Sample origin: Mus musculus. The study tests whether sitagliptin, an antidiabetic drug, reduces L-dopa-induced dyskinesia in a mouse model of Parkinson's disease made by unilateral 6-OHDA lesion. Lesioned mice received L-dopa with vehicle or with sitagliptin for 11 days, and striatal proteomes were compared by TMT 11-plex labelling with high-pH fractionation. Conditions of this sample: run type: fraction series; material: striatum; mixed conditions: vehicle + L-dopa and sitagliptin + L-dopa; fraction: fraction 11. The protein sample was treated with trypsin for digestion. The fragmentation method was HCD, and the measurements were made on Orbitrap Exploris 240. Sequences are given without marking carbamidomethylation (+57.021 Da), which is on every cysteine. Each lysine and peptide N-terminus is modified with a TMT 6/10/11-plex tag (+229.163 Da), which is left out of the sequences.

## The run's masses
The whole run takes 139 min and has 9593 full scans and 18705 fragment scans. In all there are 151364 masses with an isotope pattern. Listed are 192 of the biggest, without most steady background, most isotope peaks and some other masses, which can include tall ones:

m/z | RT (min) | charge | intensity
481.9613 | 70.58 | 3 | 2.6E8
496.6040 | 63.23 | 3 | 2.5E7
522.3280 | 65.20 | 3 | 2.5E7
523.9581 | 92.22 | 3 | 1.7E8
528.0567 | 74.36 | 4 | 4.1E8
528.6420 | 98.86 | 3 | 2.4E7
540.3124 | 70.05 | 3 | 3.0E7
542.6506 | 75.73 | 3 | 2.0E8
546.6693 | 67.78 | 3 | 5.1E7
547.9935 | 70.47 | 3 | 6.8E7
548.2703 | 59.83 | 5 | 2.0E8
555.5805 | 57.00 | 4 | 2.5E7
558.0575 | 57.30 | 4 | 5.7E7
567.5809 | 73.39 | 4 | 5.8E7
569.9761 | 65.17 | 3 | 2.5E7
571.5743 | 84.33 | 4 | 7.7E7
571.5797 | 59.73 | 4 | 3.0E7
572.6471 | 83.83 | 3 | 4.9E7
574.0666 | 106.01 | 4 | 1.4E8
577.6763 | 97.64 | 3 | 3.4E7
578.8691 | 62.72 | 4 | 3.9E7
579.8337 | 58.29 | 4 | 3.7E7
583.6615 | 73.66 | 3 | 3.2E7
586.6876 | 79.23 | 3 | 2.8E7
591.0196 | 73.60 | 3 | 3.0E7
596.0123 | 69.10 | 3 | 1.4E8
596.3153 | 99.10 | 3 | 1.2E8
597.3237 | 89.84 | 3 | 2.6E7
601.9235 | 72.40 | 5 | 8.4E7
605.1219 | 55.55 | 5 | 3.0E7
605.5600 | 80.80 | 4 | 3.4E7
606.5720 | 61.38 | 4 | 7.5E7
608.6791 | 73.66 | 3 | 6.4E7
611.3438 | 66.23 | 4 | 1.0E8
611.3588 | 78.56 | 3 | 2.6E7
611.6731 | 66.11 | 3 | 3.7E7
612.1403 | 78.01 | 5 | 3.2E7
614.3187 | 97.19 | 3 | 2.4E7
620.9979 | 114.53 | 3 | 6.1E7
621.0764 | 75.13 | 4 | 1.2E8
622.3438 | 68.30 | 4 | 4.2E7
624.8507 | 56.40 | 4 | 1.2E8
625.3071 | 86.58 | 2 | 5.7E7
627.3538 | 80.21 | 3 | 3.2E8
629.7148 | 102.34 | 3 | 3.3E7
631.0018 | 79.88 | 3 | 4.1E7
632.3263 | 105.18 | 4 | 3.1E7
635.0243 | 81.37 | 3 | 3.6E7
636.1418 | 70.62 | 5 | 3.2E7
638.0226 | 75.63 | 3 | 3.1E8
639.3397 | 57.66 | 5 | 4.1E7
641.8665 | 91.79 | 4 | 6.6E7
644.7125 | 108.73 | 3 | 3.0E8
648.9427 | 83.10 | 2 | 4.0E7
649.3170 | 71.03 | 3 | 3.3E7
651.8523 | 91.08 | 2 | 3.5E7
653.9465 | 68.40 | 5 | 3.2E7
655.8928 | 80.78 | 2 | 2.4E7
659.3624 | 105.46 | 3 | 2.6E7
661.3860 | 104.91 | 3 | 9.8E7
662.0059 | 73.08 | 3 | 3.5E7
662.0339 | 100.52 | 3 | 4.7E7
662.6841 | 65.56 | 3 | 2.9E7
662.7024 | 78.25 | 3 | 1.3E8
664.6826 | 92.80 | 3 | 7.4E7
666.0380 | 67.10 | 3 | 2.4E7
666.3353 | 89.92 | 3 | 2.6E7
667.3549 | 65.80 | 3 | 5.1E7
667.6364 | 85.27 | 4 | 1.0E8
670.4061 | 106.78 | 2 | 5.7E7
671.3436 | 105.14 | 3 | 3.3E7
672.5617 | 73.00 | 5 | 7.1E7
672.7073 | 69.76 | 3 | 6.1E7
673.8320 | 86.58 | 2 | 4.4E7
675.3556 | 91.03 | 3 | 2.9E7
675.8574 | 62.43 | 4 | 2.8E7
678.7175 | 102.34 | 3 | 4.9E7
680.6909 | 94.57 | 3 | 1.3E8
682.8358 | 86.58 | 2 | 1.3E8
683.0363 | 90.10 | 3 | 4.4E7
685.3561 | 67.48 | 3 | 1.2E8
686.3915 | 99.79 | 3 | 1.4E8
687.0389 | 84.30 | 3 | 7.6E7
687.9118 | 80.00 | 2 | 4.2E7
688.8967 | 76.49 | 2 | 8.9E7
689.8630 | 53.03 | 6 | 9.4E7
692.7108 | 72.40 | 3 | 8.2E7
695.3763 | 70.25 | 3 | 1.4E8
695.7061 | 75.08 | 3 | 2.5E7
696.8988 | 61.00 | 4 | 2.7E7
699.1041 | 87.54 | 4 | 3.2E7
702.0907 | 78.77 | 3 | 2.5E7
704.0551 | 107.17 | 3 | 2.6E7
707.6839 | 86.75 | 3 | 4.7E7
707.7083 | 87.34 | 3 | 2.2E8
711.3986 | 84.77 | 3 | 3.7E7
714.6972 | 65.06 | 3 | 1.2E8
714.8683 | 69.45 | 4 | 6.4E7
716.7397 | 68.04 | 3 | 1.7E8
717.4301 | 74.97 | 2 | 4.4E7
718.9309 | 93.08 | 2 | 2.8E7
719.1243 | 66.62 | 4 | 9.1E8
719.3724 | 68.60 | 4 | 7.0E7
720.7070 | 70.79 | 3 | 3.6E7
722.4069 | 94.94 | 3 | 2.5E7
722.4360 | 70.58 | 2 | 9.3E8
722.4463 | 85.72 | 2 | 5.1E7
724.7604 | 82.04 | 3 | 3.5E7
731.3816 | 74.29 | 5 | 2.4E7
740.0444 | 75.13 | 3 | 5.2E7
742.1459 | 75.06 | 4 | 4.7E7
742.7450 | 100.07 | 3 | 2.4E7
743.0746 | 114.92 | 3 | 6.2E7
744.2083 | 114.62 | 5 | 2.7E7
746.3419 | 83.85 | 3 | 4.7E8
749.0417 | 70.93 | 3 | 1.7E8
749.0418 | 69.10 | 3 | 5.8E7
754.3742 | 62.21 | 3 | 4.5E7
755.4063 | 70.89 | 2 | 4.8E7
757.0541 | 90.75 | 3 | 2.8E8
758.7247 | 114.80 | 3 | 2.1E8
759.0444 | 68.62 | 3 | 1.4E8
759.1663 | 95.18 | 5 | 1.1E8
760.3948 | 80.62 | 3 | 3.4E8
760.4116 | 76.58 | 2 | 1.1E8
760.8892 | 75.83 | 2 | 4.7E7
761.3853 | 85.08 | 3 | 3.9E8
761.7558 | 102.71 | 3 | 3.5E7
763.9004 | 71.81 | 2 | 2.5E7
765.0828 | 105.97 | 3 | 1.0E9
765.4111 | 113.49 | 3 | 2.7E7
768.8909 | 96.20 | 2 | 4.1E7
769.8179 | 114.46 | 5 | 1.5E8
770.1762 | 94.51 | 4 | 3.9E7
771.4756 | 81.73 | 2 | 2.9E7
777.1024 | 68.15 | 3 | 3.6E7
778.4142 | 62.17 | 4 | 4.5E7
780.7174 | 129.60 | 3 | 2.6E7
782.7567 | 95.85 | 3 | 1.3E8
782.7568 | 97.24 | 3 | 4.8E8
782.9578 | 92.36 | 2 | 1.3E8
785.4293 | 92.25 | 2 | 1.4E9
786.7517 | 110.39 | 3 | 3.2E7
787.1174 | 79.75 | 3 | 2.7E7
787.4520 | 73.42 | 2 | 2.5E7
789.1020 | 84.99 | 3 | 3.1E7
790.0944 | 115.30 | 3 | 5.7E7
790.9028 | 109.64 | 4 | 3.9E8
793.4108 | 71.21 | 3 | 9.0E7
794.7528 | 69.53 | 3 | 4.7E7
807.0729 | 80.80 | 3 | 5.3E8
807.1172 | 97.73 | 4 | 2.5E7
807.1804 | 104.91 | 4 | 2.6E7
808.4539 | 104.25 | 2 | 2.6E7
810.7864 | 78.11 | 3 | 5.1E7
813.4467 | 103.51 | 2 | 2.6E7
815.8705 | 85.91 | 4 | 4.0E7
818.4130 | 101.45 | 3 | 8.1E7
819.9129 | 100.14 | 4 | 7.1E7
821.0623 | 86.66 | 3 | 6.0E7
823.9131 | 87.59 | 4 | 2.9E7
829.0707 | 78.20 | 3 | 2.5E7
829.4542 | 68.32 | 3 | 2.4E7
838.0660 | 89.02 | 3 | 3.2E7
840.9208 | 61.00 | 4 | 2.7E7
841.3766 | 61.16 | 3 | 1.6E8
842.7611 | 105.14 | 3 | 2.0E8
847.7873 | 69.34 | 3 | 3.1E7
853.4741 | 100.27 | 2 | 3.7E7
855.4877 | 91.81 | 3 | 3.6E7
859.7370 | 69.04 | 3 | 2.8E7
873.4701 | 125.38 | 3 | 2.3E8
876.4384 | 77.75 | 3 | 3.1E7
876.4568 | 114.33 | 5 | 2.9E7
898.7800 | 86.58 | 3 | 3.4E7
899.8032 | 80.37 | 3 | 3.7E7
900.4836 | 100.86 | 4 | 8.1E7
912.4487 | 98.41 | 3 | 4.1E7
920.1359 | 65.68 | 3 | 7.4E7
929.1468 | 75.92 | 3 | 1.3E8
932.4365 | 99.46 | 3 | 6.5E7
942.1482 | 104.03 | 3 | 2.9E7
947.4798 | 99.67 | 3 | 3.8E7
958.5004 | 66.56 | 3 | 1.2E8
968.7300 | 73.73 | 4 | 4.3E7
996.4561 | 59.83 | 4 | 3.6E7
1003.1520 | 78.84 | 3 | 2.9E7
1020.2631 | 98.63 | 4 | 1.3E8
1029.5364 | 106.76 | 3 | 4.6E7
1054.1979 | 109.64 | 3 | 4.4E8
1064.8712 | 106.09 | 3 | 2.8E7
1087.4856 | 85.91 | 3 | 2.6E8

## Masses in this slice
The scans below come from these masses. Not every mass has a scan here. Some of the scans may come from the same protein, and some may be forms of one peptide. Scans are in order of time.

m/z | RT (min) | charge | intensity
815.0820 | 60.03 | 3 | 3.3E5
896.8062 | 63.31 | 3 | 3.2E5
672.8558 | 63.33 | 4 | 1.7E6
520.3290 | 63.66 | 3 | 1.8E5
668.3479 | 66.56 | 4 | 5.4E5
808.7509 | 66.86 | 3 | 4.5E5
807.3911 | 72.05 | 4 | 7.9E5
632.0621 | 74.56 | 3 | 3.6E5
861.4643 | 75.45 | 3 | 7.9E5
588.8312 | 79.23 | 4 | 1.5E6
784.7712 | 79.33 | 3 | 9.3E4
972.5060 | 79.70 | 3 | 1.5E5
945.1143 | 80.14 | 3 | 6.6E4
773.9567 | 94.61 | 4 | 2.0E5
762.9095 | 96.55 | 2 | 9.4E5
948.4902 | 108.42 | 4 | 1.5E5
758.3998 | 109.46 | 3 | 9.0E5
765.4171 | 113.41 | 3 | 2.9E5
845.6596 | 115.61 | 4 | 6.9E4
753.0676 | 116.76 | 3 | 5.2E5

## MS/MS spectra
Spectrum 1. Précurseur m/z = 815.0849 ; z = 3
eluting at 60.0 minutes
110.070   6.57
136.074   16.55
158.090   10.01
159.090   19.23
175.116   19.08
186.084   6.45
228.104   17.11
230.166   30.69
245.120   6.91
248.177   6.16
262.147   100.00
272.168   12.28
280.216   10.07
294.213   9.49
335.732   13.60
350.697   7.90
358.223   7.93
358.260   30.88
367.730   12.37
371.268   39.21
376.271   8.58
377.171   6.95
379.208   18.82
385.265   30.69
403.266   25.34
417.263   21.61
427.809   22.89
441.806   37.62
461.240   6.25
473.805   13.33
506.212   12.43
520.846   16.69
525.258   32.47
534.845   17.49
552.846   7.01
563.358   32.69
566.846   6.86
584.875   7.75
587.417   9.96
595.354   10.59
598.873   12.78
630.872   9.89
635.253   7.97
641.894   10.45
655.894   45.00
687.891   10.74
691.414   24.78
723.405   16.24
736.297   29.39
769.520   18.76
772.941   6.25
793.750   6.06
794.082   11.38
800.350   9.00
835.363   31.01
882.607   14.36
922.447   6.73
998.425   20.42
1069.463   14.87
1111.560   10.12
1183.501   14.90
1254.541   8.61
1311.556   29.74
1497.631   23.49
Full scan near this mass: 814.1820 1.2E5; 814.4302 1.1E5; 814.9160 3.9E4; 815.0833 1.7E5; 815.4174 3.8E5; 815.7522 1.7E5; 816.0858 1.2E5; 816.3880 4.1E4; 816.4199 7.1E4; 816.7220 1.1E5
Candidates:
#1 KM(+15.99)VIWGANAYVTEEDSR - 0.99
Source protein: Serine hydrolase BPHL (Bphl, Q8R164)
Labelled peaks:
262.147,y2
835.363,y7
230.166,whole tag
1311.556,y12
736.297,y6
1497.631,y13
417.263,b3++
998.425,y8
159.090,immonium W
175.116,y1
769.520,b3-CH4SO
136.074,immonium Y
723.405,b9++
1183.501,y10
1069.463,y9
882.607,b4-CH4SO
473.805,b4++
506.212,y4
367.730,b2++
794.082,prec-CH4SO+++ isotope
687.891,b8++
595.354,b6++
158.090,y1-NH3
587.417,b1
630.872,b7++
294.213,b1++
1254.541,y11
635.253,y5
377.171,y3
245.120,y2-NH3
566.846,b5++
186.084,internal AN
793.750,prec-CH4SO+++

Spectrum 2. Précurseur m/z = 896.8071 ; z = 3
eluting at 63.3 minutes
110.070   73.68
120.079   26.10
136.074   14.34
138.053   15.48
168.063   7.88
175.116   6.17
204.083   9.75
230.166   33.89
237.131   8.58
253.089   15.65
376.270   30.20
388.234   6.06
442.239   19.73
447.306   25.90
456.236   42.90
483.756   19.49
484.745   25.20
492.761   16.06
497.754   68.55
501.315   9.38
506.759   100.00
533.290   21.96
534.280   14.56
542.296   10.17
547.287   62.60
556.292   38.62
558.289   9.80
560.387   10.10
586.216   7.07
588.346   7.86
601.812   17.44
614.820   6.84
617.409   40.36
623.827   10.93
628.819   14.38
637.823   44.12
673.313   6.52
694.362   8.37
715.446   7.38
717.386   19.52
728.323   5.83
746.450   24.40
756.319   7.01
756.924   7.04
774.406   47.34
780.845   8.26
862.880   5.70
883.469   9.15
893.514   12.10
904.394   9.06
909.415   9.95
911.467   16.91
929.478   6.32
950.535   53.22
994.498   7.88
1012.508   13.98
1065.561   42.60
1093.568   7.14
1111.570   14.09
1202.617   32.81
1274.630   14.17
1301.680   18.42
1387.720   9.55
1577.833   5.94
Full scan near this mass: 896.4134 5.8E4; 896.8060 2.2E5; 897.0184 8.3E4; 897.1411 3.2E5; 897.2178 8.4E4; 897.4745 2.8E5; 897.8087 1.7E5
Candidates:
#1 TGISEGHTVYIVHDGFEGLAK - 0.99
Source protein: ATP-dependent 6-phosphofructokinase, liver type (Pfkl, P12382)
Labelled peaks:
506.759,b8++
110.070,immonium H
497.754,b8-H2O++
547.287,b9-H2O++
950.535,y7
774.406,b6
637.823,b10++
456.236,b7++
1065.561,y8
617.409,y4
556.292,b9++
230.166,whole tag
1202.617,y9
376.270,y1
120.079,immonium F
447.306,y2
746.450,y5
717.386,b5
1301.680,y10
601.812,y9++
911.467,b7
253.089,internal HD
628.819,b10-H2O++
136.074,immonium Y
1274.630,b10
1111.570,b9
1012.508,b8
893.514,y6
560.387,y3
1387.720,b11
501.315,b3
883.469,a7
237.131,internal VH
694.362,b11++
994.498,b8-H2O
588.346,b4
1093.568,b9-H2O
388.234,b2
1577.833,y12

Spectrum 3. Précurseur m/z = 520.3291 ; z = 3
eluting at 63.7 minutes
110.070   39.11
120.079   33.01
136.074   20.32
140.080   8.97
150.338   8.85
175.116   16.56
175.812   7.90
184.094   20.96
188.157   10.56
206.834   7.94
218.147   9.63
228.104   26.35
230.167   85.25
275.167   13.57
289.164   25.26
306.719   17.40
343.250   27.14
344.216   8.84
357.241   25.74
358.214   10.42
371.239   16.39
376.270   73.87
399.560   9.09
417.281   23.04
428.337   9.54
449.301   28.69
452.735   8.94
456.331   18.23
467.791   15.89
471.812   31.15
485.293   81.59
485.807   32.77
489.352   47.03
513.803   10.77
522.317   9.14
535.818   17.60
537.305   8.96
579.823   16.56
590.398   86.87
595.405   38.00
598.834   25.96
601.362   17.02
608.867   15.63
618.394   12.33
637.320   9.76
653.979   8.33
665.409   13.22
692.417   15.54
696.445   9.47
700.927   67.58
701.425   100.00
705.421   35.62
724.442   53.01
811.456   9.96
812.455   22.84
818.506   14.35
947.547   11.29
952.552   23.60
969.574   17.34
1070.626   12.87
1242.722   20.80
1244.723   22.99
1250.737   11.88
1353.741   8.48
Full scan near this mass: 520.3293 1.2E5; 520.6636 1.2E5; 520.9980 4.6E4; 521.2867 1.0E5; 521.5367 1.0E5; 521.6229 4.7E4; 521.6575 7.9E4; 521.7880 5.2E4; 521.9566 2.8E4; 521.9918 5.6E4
Candidates:
#1 LIREIDTLK - 0.99
Source protein: Guanylate-binding protein 2 (Gbp2, Q9Z0E6)
Labelled peaks:
590.398,y3
230.167,whole tag
485.293,b6++
376.270,y1
724.442,b4-NH3
489.352,y2
595.405,b3-NH3
705.421,y4
343.250,b1
952.552,b6-NH3
456.331,b2
535.818,b7++
306.719,b3++
969.574,b6
371.239,b4++
608.867,y8++
818.506,y5
1070.626,b7
947.547,y6
428.337,a2

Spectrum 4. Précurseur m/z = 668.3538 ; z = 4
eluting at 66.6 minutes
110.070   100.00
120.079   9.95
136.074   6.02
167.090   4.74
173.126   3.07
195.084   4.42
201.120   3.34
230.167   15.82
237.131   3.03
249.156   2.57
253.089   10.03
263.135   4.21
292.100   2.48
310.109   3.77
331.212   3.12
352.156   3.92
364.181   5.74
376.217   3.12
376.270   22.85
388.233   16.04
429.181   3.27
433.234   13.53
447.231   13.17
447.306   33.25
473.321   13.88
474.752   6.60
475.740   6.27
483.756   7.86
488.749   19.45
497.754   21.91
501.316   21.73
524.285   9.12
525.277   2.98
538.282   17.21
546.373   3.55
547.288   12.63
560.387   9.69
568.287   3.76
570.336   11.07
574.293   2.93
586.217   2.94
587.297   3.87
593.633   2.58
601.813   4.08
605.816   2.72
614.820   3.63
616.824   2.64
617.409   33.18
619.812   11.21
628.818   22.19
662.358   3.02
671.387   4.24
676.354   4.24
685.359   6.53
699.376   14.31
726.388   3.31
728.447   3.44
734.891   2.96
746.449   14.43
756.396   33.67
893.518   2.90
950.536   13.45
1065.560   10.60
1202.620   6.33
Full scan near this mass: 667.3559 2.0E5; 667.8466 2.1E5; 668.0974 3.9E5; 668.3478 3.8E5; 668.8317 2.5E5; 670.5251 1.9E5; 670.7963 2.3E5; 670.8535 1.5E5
Compared with scan 2, this peptide measures about 18.01 Da lighter. Recurring here: that scan's y3, y4, y5, y6, y7, y8, y9 and y9++. Shifted by that mass, divided by the ion's charge: that scan's b4 to 570.336, b5 to 699.376, b6 to 756.396, b7++ to 447.231, b8++ to 497.754.
Candidates:
#1 TGIS(-18.01)EGHTVYIVHDGFEGLAK - 0.80
#2 TGISE(-18.01)GHTVYIVHDGFEGLAK - 0.10
The doubt is over which residue is modified.
Source protein: ATP-dependent 6-phosphofructokinase, liver type (Pfkl, P12382)
Labelled peaks for the leading candidate:
110.070,immonium H
756.396,b6
447.306,y2
617.409,y4
376.270,y1
628.818,b10++
497.754,b8++
501.316,b3
488.749,b8-H2O++
538.282,b9-H2O++
388.233,b2
230.167,whole tag
746.449,y5
699.376,b5
473.321,a3
950.536,y7
447.231,b7++
547.288,b9++
619.812,b10-H2O++
570.336,b4
1065.560,y8
253.089,internal HD
120.079,immonium F
560.387,y3
685.359,b11++
1202.620,y9
136.074,immonium Y
364.181,internal TVY
167.090,internal GH-CO
195.084,internal GH
671.387,a5
676.354,b11-H2O++
263.135,internal VY
601.813,y9++
352.156,internal VHD
310.109,internal HDG
201.120,internal TV
376.217,internal VYI
331.212,b1
173.126,internal TV-CO
237.131,internal VH
734.891,b12++
574.293,b14+++
893.518,y6

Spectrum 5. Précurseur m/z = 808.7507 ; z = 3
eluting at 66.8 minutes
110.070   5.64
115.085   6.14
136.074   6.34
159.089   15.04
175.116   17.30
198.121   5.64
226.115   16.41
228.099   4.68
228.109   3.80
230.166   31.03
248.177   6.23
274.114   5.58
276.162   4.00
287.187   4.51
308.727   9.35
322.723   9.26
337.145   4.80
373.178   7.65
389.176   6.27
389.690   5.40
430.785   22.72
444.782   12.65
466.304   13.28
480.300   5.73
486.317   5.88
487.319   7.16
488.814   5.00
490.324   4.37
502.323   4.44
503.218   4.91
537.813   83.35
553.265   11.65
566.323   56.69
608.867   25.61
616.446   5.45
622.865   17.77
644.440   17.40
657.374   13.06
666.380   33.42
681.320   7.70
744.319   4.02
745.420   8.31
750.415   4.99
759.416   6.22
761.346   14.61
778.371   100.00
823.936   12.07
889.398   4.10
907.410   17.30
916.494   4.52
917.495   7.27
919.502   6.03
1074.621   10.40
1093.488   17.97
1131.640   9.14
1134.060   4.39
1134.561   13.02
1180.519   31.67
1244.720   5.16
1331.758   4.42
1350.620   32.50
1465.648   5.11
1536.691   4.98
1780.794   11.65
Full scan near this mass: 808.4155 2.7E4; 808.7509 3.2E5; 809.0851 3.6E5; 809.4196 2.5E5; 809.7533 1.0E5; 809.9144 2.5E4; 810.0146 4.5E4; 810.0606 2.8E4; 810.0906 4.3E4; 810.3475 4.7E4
Candidates:
#1 GKPFADGISWEPQYNTR - 0.99
Source protein: Carotenoid-cleaving dioxygenase, mitochondrial (Bco2, Q99NF1)
Labelled peaks:
778.371,y6
537.813,b6++
566.323,b7++
666.380,b9++
1350.620,y11
1180.519,y9
230.166,whole tag
1093.488,y8
622.865,b8++
644.440,b2
175.116,y1
907.410,y7
226.115,internal PQ
159.089,immonium W
761.346,y6-NH3
657.374,b9-H2O++
444.782,b4++
823.936,b11++
553.265,y4
1780.794,y15
1074.621,b6
322.723,b2++
1131.640,b7
681.320,y5
373.178,y3-NH3
136.074,immonium Y
389.176,internal PQY
759.416,b10++
480.300,b5++
198.121,internal PQ-CO
274.114,internal SW
616.446,a2
389.690,y6++
1244.720,b8
1465.648,y12
750.415,b10-H2O++
1536.691,y13
503.218,internal PQYN
287.187,b1
1331.758,b9
889.398,y7-H2O
276.162,y2

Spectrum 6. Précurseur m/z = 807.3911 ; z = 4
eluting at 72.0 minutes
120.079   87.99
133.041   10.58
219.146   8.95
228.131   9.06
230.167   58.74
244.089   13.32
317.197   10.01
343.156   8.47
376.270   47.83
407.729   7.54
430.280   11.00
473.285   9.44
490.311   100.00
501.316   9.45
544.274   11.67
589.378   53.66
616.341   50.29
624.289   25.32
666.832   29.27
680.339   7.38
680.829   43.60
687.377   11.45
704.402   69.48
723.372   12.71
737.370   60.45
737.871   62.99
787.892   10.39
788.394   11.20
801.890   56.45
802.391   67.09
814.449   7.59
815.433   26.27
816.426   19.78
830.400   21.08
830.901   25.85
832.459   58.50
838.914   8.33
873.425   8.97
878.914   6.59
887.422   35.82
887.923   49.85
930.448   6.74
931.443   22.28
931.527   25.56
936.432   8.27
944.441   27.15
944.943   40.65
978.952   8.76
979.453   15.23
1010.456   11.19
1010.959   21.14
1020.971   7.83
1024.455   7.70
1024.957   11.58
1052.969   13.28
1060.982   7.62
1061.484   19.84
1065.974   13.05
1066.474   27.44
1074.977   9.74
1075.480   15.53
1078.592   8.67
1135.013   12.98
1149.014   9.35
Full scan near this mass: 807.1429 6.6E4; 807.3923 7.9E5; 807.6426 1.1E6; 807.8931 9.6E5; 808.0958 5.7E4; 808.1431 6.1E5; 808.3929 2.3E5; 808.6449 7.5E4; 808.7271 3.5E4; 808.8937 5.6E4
Candidates:
#1 SIADAEDRCILEGNNCTFVQDVNK - 0.99
Source protein: Poly(A) RNA polymerase, mitochondrial (Mtpap, Q9D0D3)
Labelled peaks:
490.311,y2
120.079,immonium F
704.402,y4
802.391,b12++ isotope
737.871,b11++ isotope
737.370,b11++
230.167,whole tag
832.459,y5
801.890,b12++
589.378,y3
616.341,b4
887.923,b14++ isotope
376.270,y1
680.829,b10++
944.943,b15++ isotope
887.422,b14++
1066.474,b17-NH3++
944.441,b15++
815.433,y5-NH3
830.901,b13++ isotope
931.527,y6
624.289,b9++
931.443,b7
830.400,b13++
1075.480,b17++ isotope
244.089,internal QD
1065.974,b17-H2O++
544.274,b8++
1024.957,b16++ isotope
687.377,b5
430.280,b2
133.041,immonium C(cam)
317.197,b1
1074.977,b17++
501.316,b3
473.285,y2-NH3
228.131,internal VQ
1078.592,y7
343.156,internal VQD
1024.455,b16++
814.449,y5-H2O
407.729,y5-H2O++
878.914,b14-NH3++

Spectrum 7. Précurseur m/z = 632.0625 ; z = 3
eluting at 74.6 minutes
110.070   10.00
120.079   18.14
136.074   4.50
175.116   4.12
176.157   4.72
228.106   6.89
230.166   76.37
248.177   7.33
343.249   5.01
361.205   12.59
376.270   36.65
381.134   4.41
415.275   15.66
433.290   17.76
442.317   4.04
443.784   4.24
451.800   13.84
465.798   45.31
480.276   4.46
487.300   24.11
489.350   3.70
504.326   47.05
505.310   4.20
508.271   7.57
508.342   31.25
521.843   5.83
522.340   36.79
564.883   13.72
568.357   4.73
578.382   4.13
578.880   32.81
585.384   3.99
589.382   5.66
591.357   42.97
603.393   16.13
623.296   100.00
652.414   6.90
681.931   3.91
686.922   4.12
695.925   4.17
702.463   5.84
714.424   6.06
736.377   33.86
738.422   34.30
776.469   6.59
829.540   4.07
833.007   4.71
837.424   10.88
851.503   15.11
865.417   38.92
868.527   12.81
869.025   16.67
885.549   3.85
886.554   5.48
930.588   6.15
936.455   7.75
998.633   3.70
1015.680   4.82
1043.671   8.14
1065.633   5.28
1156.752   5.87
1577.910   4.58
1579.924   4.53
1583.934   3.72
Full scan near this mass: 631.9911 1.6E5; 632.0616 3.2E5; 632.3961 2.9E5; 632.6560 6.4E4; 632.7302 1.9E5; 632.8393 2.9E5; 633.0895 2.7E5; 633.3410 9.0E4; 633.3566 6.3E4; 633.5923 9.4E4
Candidates:
#1 LKETLLFSAGK - 0.99
Source protein: SLIT and NTRK-like protein 3 (Slitrk3, Q810B9)
Labelled peaks:
230.166,whole tag
504.326,y3
465.798,b4++
591.357,y4
522.340,b5++
376.270,y1
738.422,y5
578.880,b6++
487.300,y3-NH3
120.079,immonium F
433.290,y2
415.275,b3++
851.503,y6
361.205,y5-NH3++
1043.671,b5
652.414,b7++
776.469,y10++
930.588,b4
1156.752,b6
1065.633,y8
343.249,b1
1015.680,a5
695.925,b8++
686.922,b8-H2O++
829.540,b3

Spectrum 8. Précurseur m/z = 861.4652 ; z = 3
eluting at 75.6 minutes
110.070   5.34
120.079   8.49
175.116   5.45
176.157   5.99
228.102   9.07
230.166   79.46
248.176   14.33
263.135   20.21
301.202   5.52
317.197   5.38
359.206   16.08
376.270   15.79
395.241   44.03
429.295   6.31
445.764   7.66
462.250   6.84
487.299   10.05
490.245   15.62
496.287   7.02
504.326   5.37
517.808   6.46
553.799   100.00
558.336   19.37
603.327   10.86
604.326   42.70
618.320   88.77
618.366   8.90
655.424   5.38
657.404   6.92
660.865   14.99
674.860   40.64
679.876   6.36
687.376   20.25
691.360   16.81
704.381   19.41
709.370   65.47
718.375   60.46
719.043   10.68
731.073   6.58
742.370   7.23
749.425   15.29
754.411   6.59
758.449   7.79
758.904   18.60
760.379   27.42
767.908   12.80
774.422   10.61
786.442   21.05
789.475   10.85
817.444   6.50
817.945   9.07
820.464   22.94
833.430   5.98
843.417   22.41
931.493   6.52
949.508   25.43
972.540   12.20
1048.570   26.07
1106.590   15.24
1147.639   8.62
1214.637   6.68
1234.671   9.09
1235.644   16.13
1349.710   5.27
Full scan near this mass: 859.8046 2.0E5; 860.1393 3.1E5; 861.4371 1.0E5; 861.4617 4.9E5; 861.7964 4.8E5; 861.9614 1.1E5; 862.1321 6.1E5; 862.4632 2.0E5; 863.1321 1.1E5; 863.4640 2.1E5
Candidates:
#1 SKDTTDELSVVEAKEPF - 0.99
Source protein: Gap junction gamma-3 protein (Gjc3, Q921C1)
Labelled peaks:
553.799,b6++
618.320,b7++
230.166,whole tag
709.370,b9-H2O++
718.375,b9++
395.241,b3++
674.860,b8++
1048.570,y7
949.508,y6
820.464,y5
687.376,internal EAKE
263.135,y2
558.336,internal EAK
758.904,b10-H2O++
1235.644,b7
749.425,y4
1106.590,b6
767.908,b10++
789.475,b3
487.299,internal KE
1234.671,y9
817.945,b11++ isotope
1147.639,y8
120.079,immonium F
445.764,b4++
496.287,b5++
657.404,internal VEAK
931.493,y6-H2O
817.444,b11++
429.295,internal AK
317.197,b1

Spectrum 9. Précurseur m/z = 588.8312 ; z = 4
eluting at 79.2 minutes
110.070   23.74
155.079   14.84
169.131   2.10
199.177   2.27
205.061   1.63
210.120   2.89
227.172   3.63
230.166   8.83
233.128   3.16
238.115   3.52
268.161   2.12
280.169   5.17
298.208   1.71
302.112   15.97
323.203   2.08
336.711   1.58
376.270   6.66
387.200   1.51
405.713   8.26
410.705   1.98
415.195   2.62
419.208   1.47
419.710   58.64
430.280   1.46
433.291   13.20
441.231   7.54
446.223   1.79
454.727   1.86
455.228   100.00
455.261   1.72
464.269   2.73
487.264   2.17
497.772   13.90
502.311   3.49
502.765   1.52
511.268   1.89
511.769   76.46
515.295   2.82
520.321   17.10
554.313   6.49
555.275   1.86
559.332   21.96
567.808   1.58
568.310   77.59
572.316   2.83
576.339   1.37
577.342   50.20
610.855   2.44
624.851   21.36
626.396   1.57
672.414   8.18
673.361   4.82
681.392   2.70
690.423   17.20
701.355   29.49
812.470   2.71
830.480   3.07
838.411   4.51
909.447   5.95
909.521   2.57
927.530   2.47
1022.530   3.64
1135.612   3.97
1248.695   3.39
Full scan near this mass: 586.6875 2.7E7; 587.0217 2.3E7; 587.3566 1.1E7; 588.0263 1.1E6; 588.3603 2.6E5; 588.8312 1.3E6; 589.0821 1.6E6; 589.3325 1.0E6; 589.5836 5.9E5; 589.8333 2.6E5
Candidates:
#1 VGEGEHAILLLPGM(+15.99)LGSGK - 0.98
Source protein: Serine hydrolase BPHL (Bphl, Q8R164)
Labelled peaks:
455.228,b7++
568.310,b9++
511.769,b8++
419.710,b6++
577.342,y4
701.355,b5
110.070,immonium H
559.332,y4-H2O
624.851,b10++
690.423,y5
520.321,y3
302.112,internal PGM(+15.99)
155.079,internal PG
433.291,y2
230.166,whole tag
672.414,y5-H2O
376.270,y1
909.447,b7
280.169,y4-H2O++
673.361,a5
838.411,b6
1135.612,b9
1022.530,b8
227.172,internal IL
502.311,y3-H2O
1248.695,b10
830.480,y7-CH4SO
572.316,b4
515.295,b3
681.392,b11++
415.195,internal LPGM(+15.99)
927.530,y8-CH4SO
199.177,internal IL-CO
487.264,y8-H2O++
268.161,internal LPG
410.705,b6-H2O++
446.223,b7-H2O++
298.208,internal AIL
205.061,internal GM(+15.99)
336.711,y5-H2O++
502.765,b8-H2O++

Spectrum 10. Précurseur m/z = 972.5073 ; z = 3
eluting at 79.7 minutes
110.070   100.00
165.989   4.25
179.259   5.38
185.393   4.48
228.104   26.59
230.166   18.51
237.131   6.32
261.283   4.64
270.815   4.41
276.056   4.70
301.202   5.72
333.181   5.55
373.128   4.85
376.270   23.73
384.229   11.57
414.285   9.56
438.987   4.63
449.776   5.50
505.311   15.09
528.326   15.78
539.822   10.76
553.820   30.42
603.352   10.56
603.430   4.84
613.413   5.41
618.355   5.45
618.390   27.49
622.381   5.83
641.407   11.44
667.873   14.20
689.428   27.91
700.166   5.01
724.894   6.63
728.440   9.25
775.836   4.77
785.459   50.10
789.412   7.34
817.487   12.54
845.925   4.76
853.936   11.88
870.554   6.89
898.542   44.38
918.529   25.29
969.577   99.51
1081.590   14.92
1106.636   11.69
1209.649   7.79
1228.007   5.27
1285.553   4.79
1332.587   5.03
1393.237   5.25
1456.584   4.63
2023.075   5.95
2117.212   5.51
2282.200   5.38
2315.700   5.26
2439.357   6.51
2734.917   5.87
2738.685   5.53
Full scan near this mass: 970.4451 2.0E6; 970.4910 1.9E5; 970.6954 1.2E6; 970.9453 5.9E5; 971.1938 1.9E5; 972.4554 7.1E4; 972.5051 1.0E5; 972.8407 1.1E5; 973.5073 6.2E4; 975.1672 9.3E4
Candidates:
#1 AINISGLAHVENEEQYTQALEK - 0.99
Source protein: Arf-GAP with SH3 domain, ANK repeat and PH domain-containing protein 2 (Asap2, Q7SIG6)
Labelled peaks:
110.070,immonium H
969.577,b8
785.459,b6
898.542,b7
553.820,b9++
689.428,y4
618.390,y3
918.529,y6
376.270,y1
230.166,whole tag
528.326,b3
505.311,y2
1081.590,y7
667.873,b11++
817.487,y5
853.936,b14++
1106.636,b9
641.407,b4
603.352,b10++
414.285,b2
728.440,b5
1209.649,y8
789.412,b13++
724.894,b12++
237.131,internal HV
301.202,b1
613.413,a4
373.128,internal ENE

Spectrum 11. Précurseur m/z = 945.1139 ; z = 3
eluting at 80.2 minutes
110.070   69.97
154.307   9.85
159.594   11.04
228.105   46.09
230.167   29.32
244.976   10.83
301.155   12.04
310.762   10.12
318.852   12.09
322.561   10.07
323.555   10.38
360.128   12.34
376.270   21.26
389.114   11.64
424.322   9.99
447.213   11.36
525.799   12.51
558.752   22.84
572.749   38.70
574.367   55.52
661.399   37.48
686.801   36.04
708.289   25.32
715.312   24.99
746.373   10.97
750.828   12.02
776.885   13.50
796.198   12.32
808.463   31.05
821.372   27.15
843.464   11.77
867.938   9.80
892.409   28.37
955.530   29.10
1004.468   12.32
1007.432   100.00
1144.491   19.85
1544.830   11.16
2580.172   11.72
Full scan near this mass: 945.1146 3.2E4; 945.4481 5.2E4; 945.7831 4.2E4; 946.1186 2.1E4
Candidates:
#1 GCCTIADHIN(+0.98)GATNYFFSPTK - 0.98
Source protein: Nucleotidyltransferase MB21D2 (Mb21d2, Q8C525)
Labelled peaks:
1007.432,b7
110.070,immonium H
574.367,y3
572.749,b8++
661.399,y4
686.801,b10++
808.463,y5
230.167,whole tag
955.530,y6
892.409,b6
821.372,b5
708.289,b4
715.312,b11++
376.270,y1
1144.491,b8
750.828,b12++
447.213,b2

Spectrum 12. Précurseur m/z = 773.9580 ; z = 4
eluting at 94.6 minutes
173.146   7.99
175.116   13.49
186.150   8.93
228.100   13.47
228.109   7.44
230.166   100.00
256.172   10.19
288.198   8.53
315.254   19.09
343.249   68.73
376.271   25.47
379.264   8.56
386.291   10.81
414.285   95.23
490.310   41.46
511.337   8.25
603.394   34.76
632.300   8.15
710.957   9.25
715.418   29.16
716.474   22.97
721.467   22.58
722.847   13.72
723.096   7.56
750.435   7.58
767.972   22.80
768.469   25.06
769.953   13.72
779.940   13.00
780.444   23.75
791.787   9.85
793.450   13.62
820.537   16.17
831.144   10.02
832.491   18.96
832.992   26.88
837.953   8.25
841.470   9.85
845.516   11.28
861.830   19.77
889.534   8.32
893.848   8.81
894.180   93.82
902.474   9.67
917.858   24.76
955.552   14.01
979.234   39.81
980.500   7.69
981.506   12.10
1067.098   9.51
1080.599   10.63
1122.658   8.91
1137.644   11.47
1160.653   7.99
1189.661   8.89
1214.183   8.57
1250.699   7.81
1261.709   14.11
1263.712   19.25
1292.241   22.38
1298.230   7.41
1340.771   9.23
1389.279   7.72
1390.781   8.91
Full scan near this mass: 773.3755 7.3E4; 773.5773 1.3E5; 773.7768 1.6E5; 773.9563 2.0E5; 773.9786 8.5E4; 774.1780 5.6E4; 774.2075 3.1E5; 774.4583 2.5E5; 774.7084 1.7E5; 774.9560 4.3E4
Candidates:
#1 LAPPLVIKEDEIRESVEIINK - 0.99
Source protein: Ornithine aminotransferase, mitochondrial (Oat, P29758)
Labelled peaks:
230.166,whole tag
414.285,b2
343.249,b1
490.310,y2
603.394,y3
715.418,y10++
832.992,b11++ isotope
376.271,y1
768.469,b10++ isotope
780.444,y11++ isotope
716.474,y4
767.972,b10++
721.467,b5
315.254,a1
832.491,b11++
820.537,b6
779.940,y11++
845.516,y5
386.291,a2
1080.599,y14++
893.848,y19+++
511.337,b3
1160.653,y8

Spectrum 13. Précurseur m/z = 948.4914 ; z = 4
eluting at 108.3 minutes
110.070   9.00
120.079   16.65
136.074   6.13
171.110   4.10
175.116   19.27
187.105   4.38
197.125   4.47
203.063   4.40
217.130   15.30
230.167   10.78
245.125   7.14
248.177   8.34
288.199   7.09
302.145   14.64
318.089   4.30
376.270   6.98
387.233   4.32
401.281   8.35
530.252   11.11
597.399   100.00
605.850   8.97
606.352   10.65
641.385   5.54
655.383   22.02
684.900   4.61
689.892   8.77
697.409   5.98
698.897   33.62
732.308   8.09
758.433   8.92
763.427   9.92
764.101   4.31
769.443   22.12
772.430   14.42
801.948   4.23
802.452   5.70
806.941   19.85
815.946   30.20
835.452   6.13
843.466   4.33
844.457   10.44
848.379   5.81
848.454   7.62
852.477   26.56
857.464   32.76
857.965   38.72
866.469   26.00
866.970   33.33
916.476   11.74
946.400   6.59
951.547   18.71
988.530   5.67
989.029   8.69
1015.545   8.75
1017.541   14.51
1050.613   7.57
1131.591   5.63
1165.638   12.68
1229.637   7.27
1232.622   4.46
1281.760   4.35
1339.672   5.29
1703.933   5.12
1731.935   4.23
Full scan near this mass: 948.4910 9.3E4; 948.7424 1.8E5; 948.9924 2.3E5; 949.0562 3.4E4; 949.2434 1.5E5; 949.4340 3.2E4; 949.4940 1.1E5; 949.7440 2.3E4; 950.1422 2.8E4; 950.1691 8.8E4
Candidates:
#1 QLSRPLSQAVSFSTPFGLDSDVDVVM(+15.99)GDPVLLR - 0.90
Source protein: Calmodulin-regulated spectrin-associated protein 3 (Camsap3, Q80VC9)
Labelled peaks:
597.399,y5
857.965,b14-NH3++
698.897,b11++
866.970,b14++ isotope
857.464,b14-H2O++
815.946,b13++
852.477,y8-CH4SO
866.469,b14++
769.443,y7
655.383,b10++
806.941,b13-H2O++
175.116,y1
951.547,y9-CH4SO
120.079,immonium F
217.130,internal PF-CO
302.145,internal PFG
772.430,b12++
1165.638,y11-CH4SO
916.476,y8
530.252,internal PFGLD
230.167,whole tag
606.352,b9++ isotope
763.427,b12-H2O++
605.850,b9++
689.892,b11-H2O++
1015.545,y9
989.029,b16++ isotope
401.281,y3
1050.613,y10-CH4SO
1229.637,y11
245.125,internal PF
288.199,y2
697.409,b4-NH3
988.530,b16++
1703.933,a14
197.125,internal PV
203.063,internal DS
187.105,internal VS
318.089,internal DSD
1731.935,b14
171.110,internal AV

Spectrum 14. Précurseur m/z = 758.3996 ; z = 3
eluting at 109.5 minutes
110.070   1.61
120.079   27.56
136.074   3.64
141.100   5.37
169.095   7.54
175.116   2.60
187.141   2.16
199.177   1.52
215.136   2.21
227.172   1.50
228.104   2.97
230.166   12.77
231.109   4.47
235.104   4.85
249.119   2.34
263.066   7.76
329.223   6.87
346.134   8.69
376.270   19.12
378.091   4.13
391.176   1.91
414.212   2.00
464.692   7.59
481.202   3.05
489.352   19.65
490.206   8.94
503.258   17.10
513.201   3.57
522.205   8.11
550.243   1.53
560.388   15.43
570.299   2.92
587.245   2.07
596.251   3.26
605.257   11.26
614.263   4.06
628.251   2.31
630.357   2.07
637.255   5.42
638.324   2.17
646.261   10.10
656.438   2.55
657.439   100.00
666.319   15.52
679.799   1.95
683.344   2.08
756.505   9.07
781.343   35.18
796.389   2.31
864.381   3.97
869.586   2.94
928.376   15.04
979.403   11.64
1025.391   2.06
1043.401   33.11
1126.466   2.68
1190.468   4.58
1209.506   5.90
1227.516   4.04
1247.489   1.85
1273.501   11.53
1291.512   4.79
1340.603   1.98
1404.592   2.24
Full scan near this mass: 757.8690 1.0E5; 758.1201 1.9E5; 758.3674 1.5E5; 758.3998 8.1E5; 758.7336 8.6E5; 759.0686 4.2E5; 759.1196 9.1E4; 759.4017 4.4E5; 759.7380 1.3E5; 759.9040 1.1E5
Candidates:
#1 GTDYDM(+15.99)DFTLLVPALK - 0.99
Source protein: Nucleotidyltransferase MB21D2 (Mb21d2, Q8C525)
Labelled peaks:
657.439,y4
781.343,b5
1043.401,b7
120.079,immonium F
489.352,y2
376.270,y1
503.258,b3
666.319,b4
560.388,y3
928.376,b6
230.166,whole tag
979.403,b7-CH4SO
1273.501,b9-H2O
756.505,y5
263.066,internal DM(+15.99)
169.095,internal PA
329.223,y4++
141.100,internal PA-CO
1291.512,b9
1190.468,b8
231.109,internal FT-H2O
378.091,internal DM(+15.99)D
1227.516,b9-CH4SO
864.381,b6-CH4SO
136.074,immonium Y
869.586,y6
1126.466,b8-CH4SO
249.119,internal FT
1404.592,b10
215.136,internal TL
638.324,a4
187.141,internal TL-CO
1025.391,b7-H2O
1340.603,b10-CH4SO
199.177,internal LL-CO
227.172,internal LL

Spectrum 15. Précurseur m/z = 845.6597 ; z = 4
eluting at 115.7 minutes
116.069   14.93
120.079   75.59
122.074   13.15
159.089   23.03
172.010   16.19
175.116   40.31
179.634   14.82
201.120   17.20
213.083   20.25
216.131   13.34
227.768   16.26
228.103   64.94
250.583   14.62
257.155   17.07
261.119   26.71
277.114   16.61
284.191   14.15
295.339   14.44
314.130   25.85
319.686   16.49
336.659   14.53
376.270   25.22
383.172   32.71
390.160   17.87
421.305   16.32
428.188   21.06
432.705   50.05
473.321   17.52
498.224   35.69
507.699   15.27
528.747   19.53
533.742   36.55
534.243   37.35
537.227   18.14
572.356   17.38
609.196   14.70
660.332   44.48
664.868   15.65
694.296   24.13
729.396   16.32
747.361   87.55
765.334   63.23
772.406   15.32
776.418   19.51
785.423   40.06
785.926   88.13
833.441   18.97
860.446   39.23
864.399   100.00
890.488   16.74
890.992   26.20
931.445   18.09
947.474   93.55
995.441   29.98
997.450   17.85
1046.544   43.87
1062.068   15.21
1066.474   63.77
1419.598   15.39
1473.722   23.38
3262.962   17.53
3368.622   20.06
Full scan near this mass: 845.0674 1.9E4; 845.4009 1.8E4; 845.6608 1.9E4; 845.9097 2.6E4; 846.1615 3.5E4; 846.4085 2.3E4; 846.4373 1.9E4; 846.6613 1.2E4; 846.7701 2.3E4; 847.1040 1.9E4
Candidates:
#1 M(+15.99)GMEAVMALLEATPDTPACVVSLSGNQSVR - 0.50
#2 MGM(+15.99)EAVMALLEATPDTPACVVSLSGNQSVR - 0.40
The doubt is over which residue is modified.
Source protein: ATP-dependent 6-phosphofructokinase, liver type (Pfkl, P12382)
Labelled peaks for the leading candidate:
864.399,b6
947.474,y9
747.361,y7
1066.474,b8
765.334,b5
660.332,y6
1046.544,y10
175.116,y1
860.446,y8
995.441,b7
314.130,internal TPD
694.296,b4
1473.722,y14
428.188,internal PACV
931.445,b7-CH4SO
257.155,y2-NH3

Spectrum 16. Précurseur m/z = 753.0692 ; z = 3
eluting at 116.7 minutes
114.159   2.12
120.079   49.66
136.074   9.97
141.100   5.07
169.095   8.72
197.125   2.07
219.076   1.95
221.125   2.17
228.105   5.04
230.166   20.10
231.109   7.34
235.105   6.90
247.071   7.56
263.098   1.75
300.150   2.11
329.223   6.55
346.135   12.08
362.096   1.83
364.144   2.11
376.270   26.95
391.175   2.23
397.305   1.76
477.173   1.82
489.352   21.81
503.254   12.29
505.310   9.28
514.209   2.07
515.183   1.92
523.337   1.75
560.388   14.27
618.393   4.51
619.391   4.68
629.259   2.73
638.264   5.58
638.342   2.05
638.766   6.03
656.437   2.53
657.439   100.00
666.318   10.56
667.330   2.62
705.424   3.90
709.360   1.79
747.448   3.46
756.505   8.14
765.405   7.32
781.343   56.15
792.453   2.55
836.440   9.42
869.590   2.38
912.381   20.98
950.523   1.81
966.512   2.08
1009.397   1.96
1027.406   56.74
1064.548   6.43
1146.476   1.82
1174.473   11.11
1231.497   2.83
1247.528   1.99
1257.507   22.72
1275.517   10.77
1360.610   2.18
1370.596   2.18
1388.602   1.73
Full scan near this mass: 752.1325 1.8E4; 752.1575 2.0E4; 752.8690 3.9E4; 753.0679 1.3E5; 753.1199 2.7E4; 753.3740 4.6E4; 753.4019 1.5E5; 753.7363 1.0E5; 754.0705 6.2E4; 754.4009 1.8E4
Against scan 14, this peptide measures about 15.99 Da lighter. Recurring here: scan 14's b5, y1, y2, y3, y4, y4++, y5 and y6. Shifted by that mass: scan 14's b6 to 912.381, b7 to 1027.406, b8 to 1174.473, b9 to 1275.517, b10 to 1388.602.
Candidates:
#1 GTDYDMDFTLLVPALK - 0.99
Source protein: Nucleotidyltransferase MB21D2 (Mb21d2, Q8C525)
Labelled peaks:
657.439,y4
1027.406,b7
781.343,b5
120.079,immonium F
376.270,y1
1257.507,b9-H2O
489.352,y2
912.381,b6
230.166,whole tag
560.388,y3
503.254,b3
346.135,internal DFT-H2O
1174.473,b8
1275.517,b9
666.318,b4
136.074,immonium Y
169.095,internal PA
756.505,y5
247.071,internal DM
235.105,internal DF-CO
329.223,y4++
141.100,internal PA-CO
869.590,y6
1360.610,a10
1370.596,b10-H2O
364.144,internal DFT
197.125,internal VP
1247.528,a9
1009.397,b7-H2O
219.076,internal DM-CO
362.096,internal DMD
1146.476,a8
263.098,internal DF
1388.602,b10
Apparently also in the isolation window: LCYVALDFEQEMATAASSSSLEK (4+), giving y2 505.310, y3 618.393, y4 705.424, b4 765.405, y5 792.453, b5 836.440, y7 966.512, b7 1064.548

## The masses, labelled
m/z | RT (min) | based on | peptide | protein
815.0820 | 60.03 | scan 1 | KM(+15.99)VIWGANAYVTEEDSR | Bphl
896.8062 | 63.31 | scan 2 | TGISEGHTVYIVHDGFEGLAK | Pfkl
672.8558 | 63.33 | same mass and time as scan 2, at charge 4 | TGISEGHTVYIVHDGFEGLAK | Pfkl
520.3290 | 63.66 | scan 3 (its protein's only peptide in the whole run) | LIREIDTLK | Gbp2 (rests on one peptide)
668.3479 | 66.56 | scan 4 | TGIS(-18.01)EGHTVYIVHDGFEGLAK (site uncertain) | Pfkl
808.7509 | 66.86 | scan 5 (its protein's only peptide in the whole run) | GKPFADGISWEPQYNTR | Bco2 (rests on one peptide)
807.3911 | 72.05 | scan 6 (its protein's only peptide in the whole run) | SIADAEDRCILEGNNCTFVQDVNK | Mtpap (rests on one peptide)
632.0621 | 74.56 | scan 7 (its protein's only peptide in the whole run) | LKETLLFSAGK | Slitrk3 (rests on one peptide)
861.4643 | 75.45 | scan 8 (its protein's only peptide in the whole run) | SKDTTDELSVVEAKEPF | Gjc3 (rests on one peptide)
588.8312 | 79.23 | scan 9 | VGEGEHAILLLPGM(+15.99)LGSGK | Bphl
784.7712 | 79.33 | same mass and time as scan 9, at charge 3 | VGEGEHAILLLPGM(+15.99)LGSGK | Bphl
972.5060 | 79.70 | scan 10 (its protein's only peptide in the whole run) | AINISGLAHVENEEQYTQALEK | Asap2 (rests on one peptide)
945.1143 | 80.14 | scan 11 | GCCTIADHIN(+0.98)GATNYFFSPTK | Mb21d2
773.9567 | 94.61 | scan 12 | LAPPLVIKEDEIRESVEIINK | Oat
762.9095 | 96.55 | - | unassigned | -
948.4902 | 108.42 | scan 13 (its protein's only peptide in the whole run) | QLSRPLSQAVSFSTPFGLDSDVDVVM(+15.99)GDPVLLR | Camsap3 (rests on one peptide)
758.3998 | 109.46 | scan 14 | GTDYDM(+15.99)DFTLLVPALK | Mb21d2
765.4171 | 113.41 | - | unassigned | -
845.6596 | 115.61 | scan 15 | M(+15.99)GMEAVMALLEATPDTPACVVSLSGNQSVR (site uncertain) | Pfkl
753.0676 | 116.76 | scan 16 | GTDYDMDFTLLVPALK | Mb21d2

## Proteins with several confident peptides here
- Scans 1 and 9: 2 peptides of Serine hydrolase BPHL (Bphl, Q8R164). These scans cover residues 56-74 and 158-174 of its 291 residues.
- Scans 2, 4 and 15: 2 peptides of ATP-dependent 6-phosphofructokinase, liver type (Pfkl, P12382). These scans cover residues 316-345 and 424-444 of its 780 residues.
- Scans 11, 14 and 16: 2 peptides of Nucleotidyltransferase MB21D2 (Mb21d2, Q8C525). These scans cover residues 48-63 and 100-120 of its 428 residues.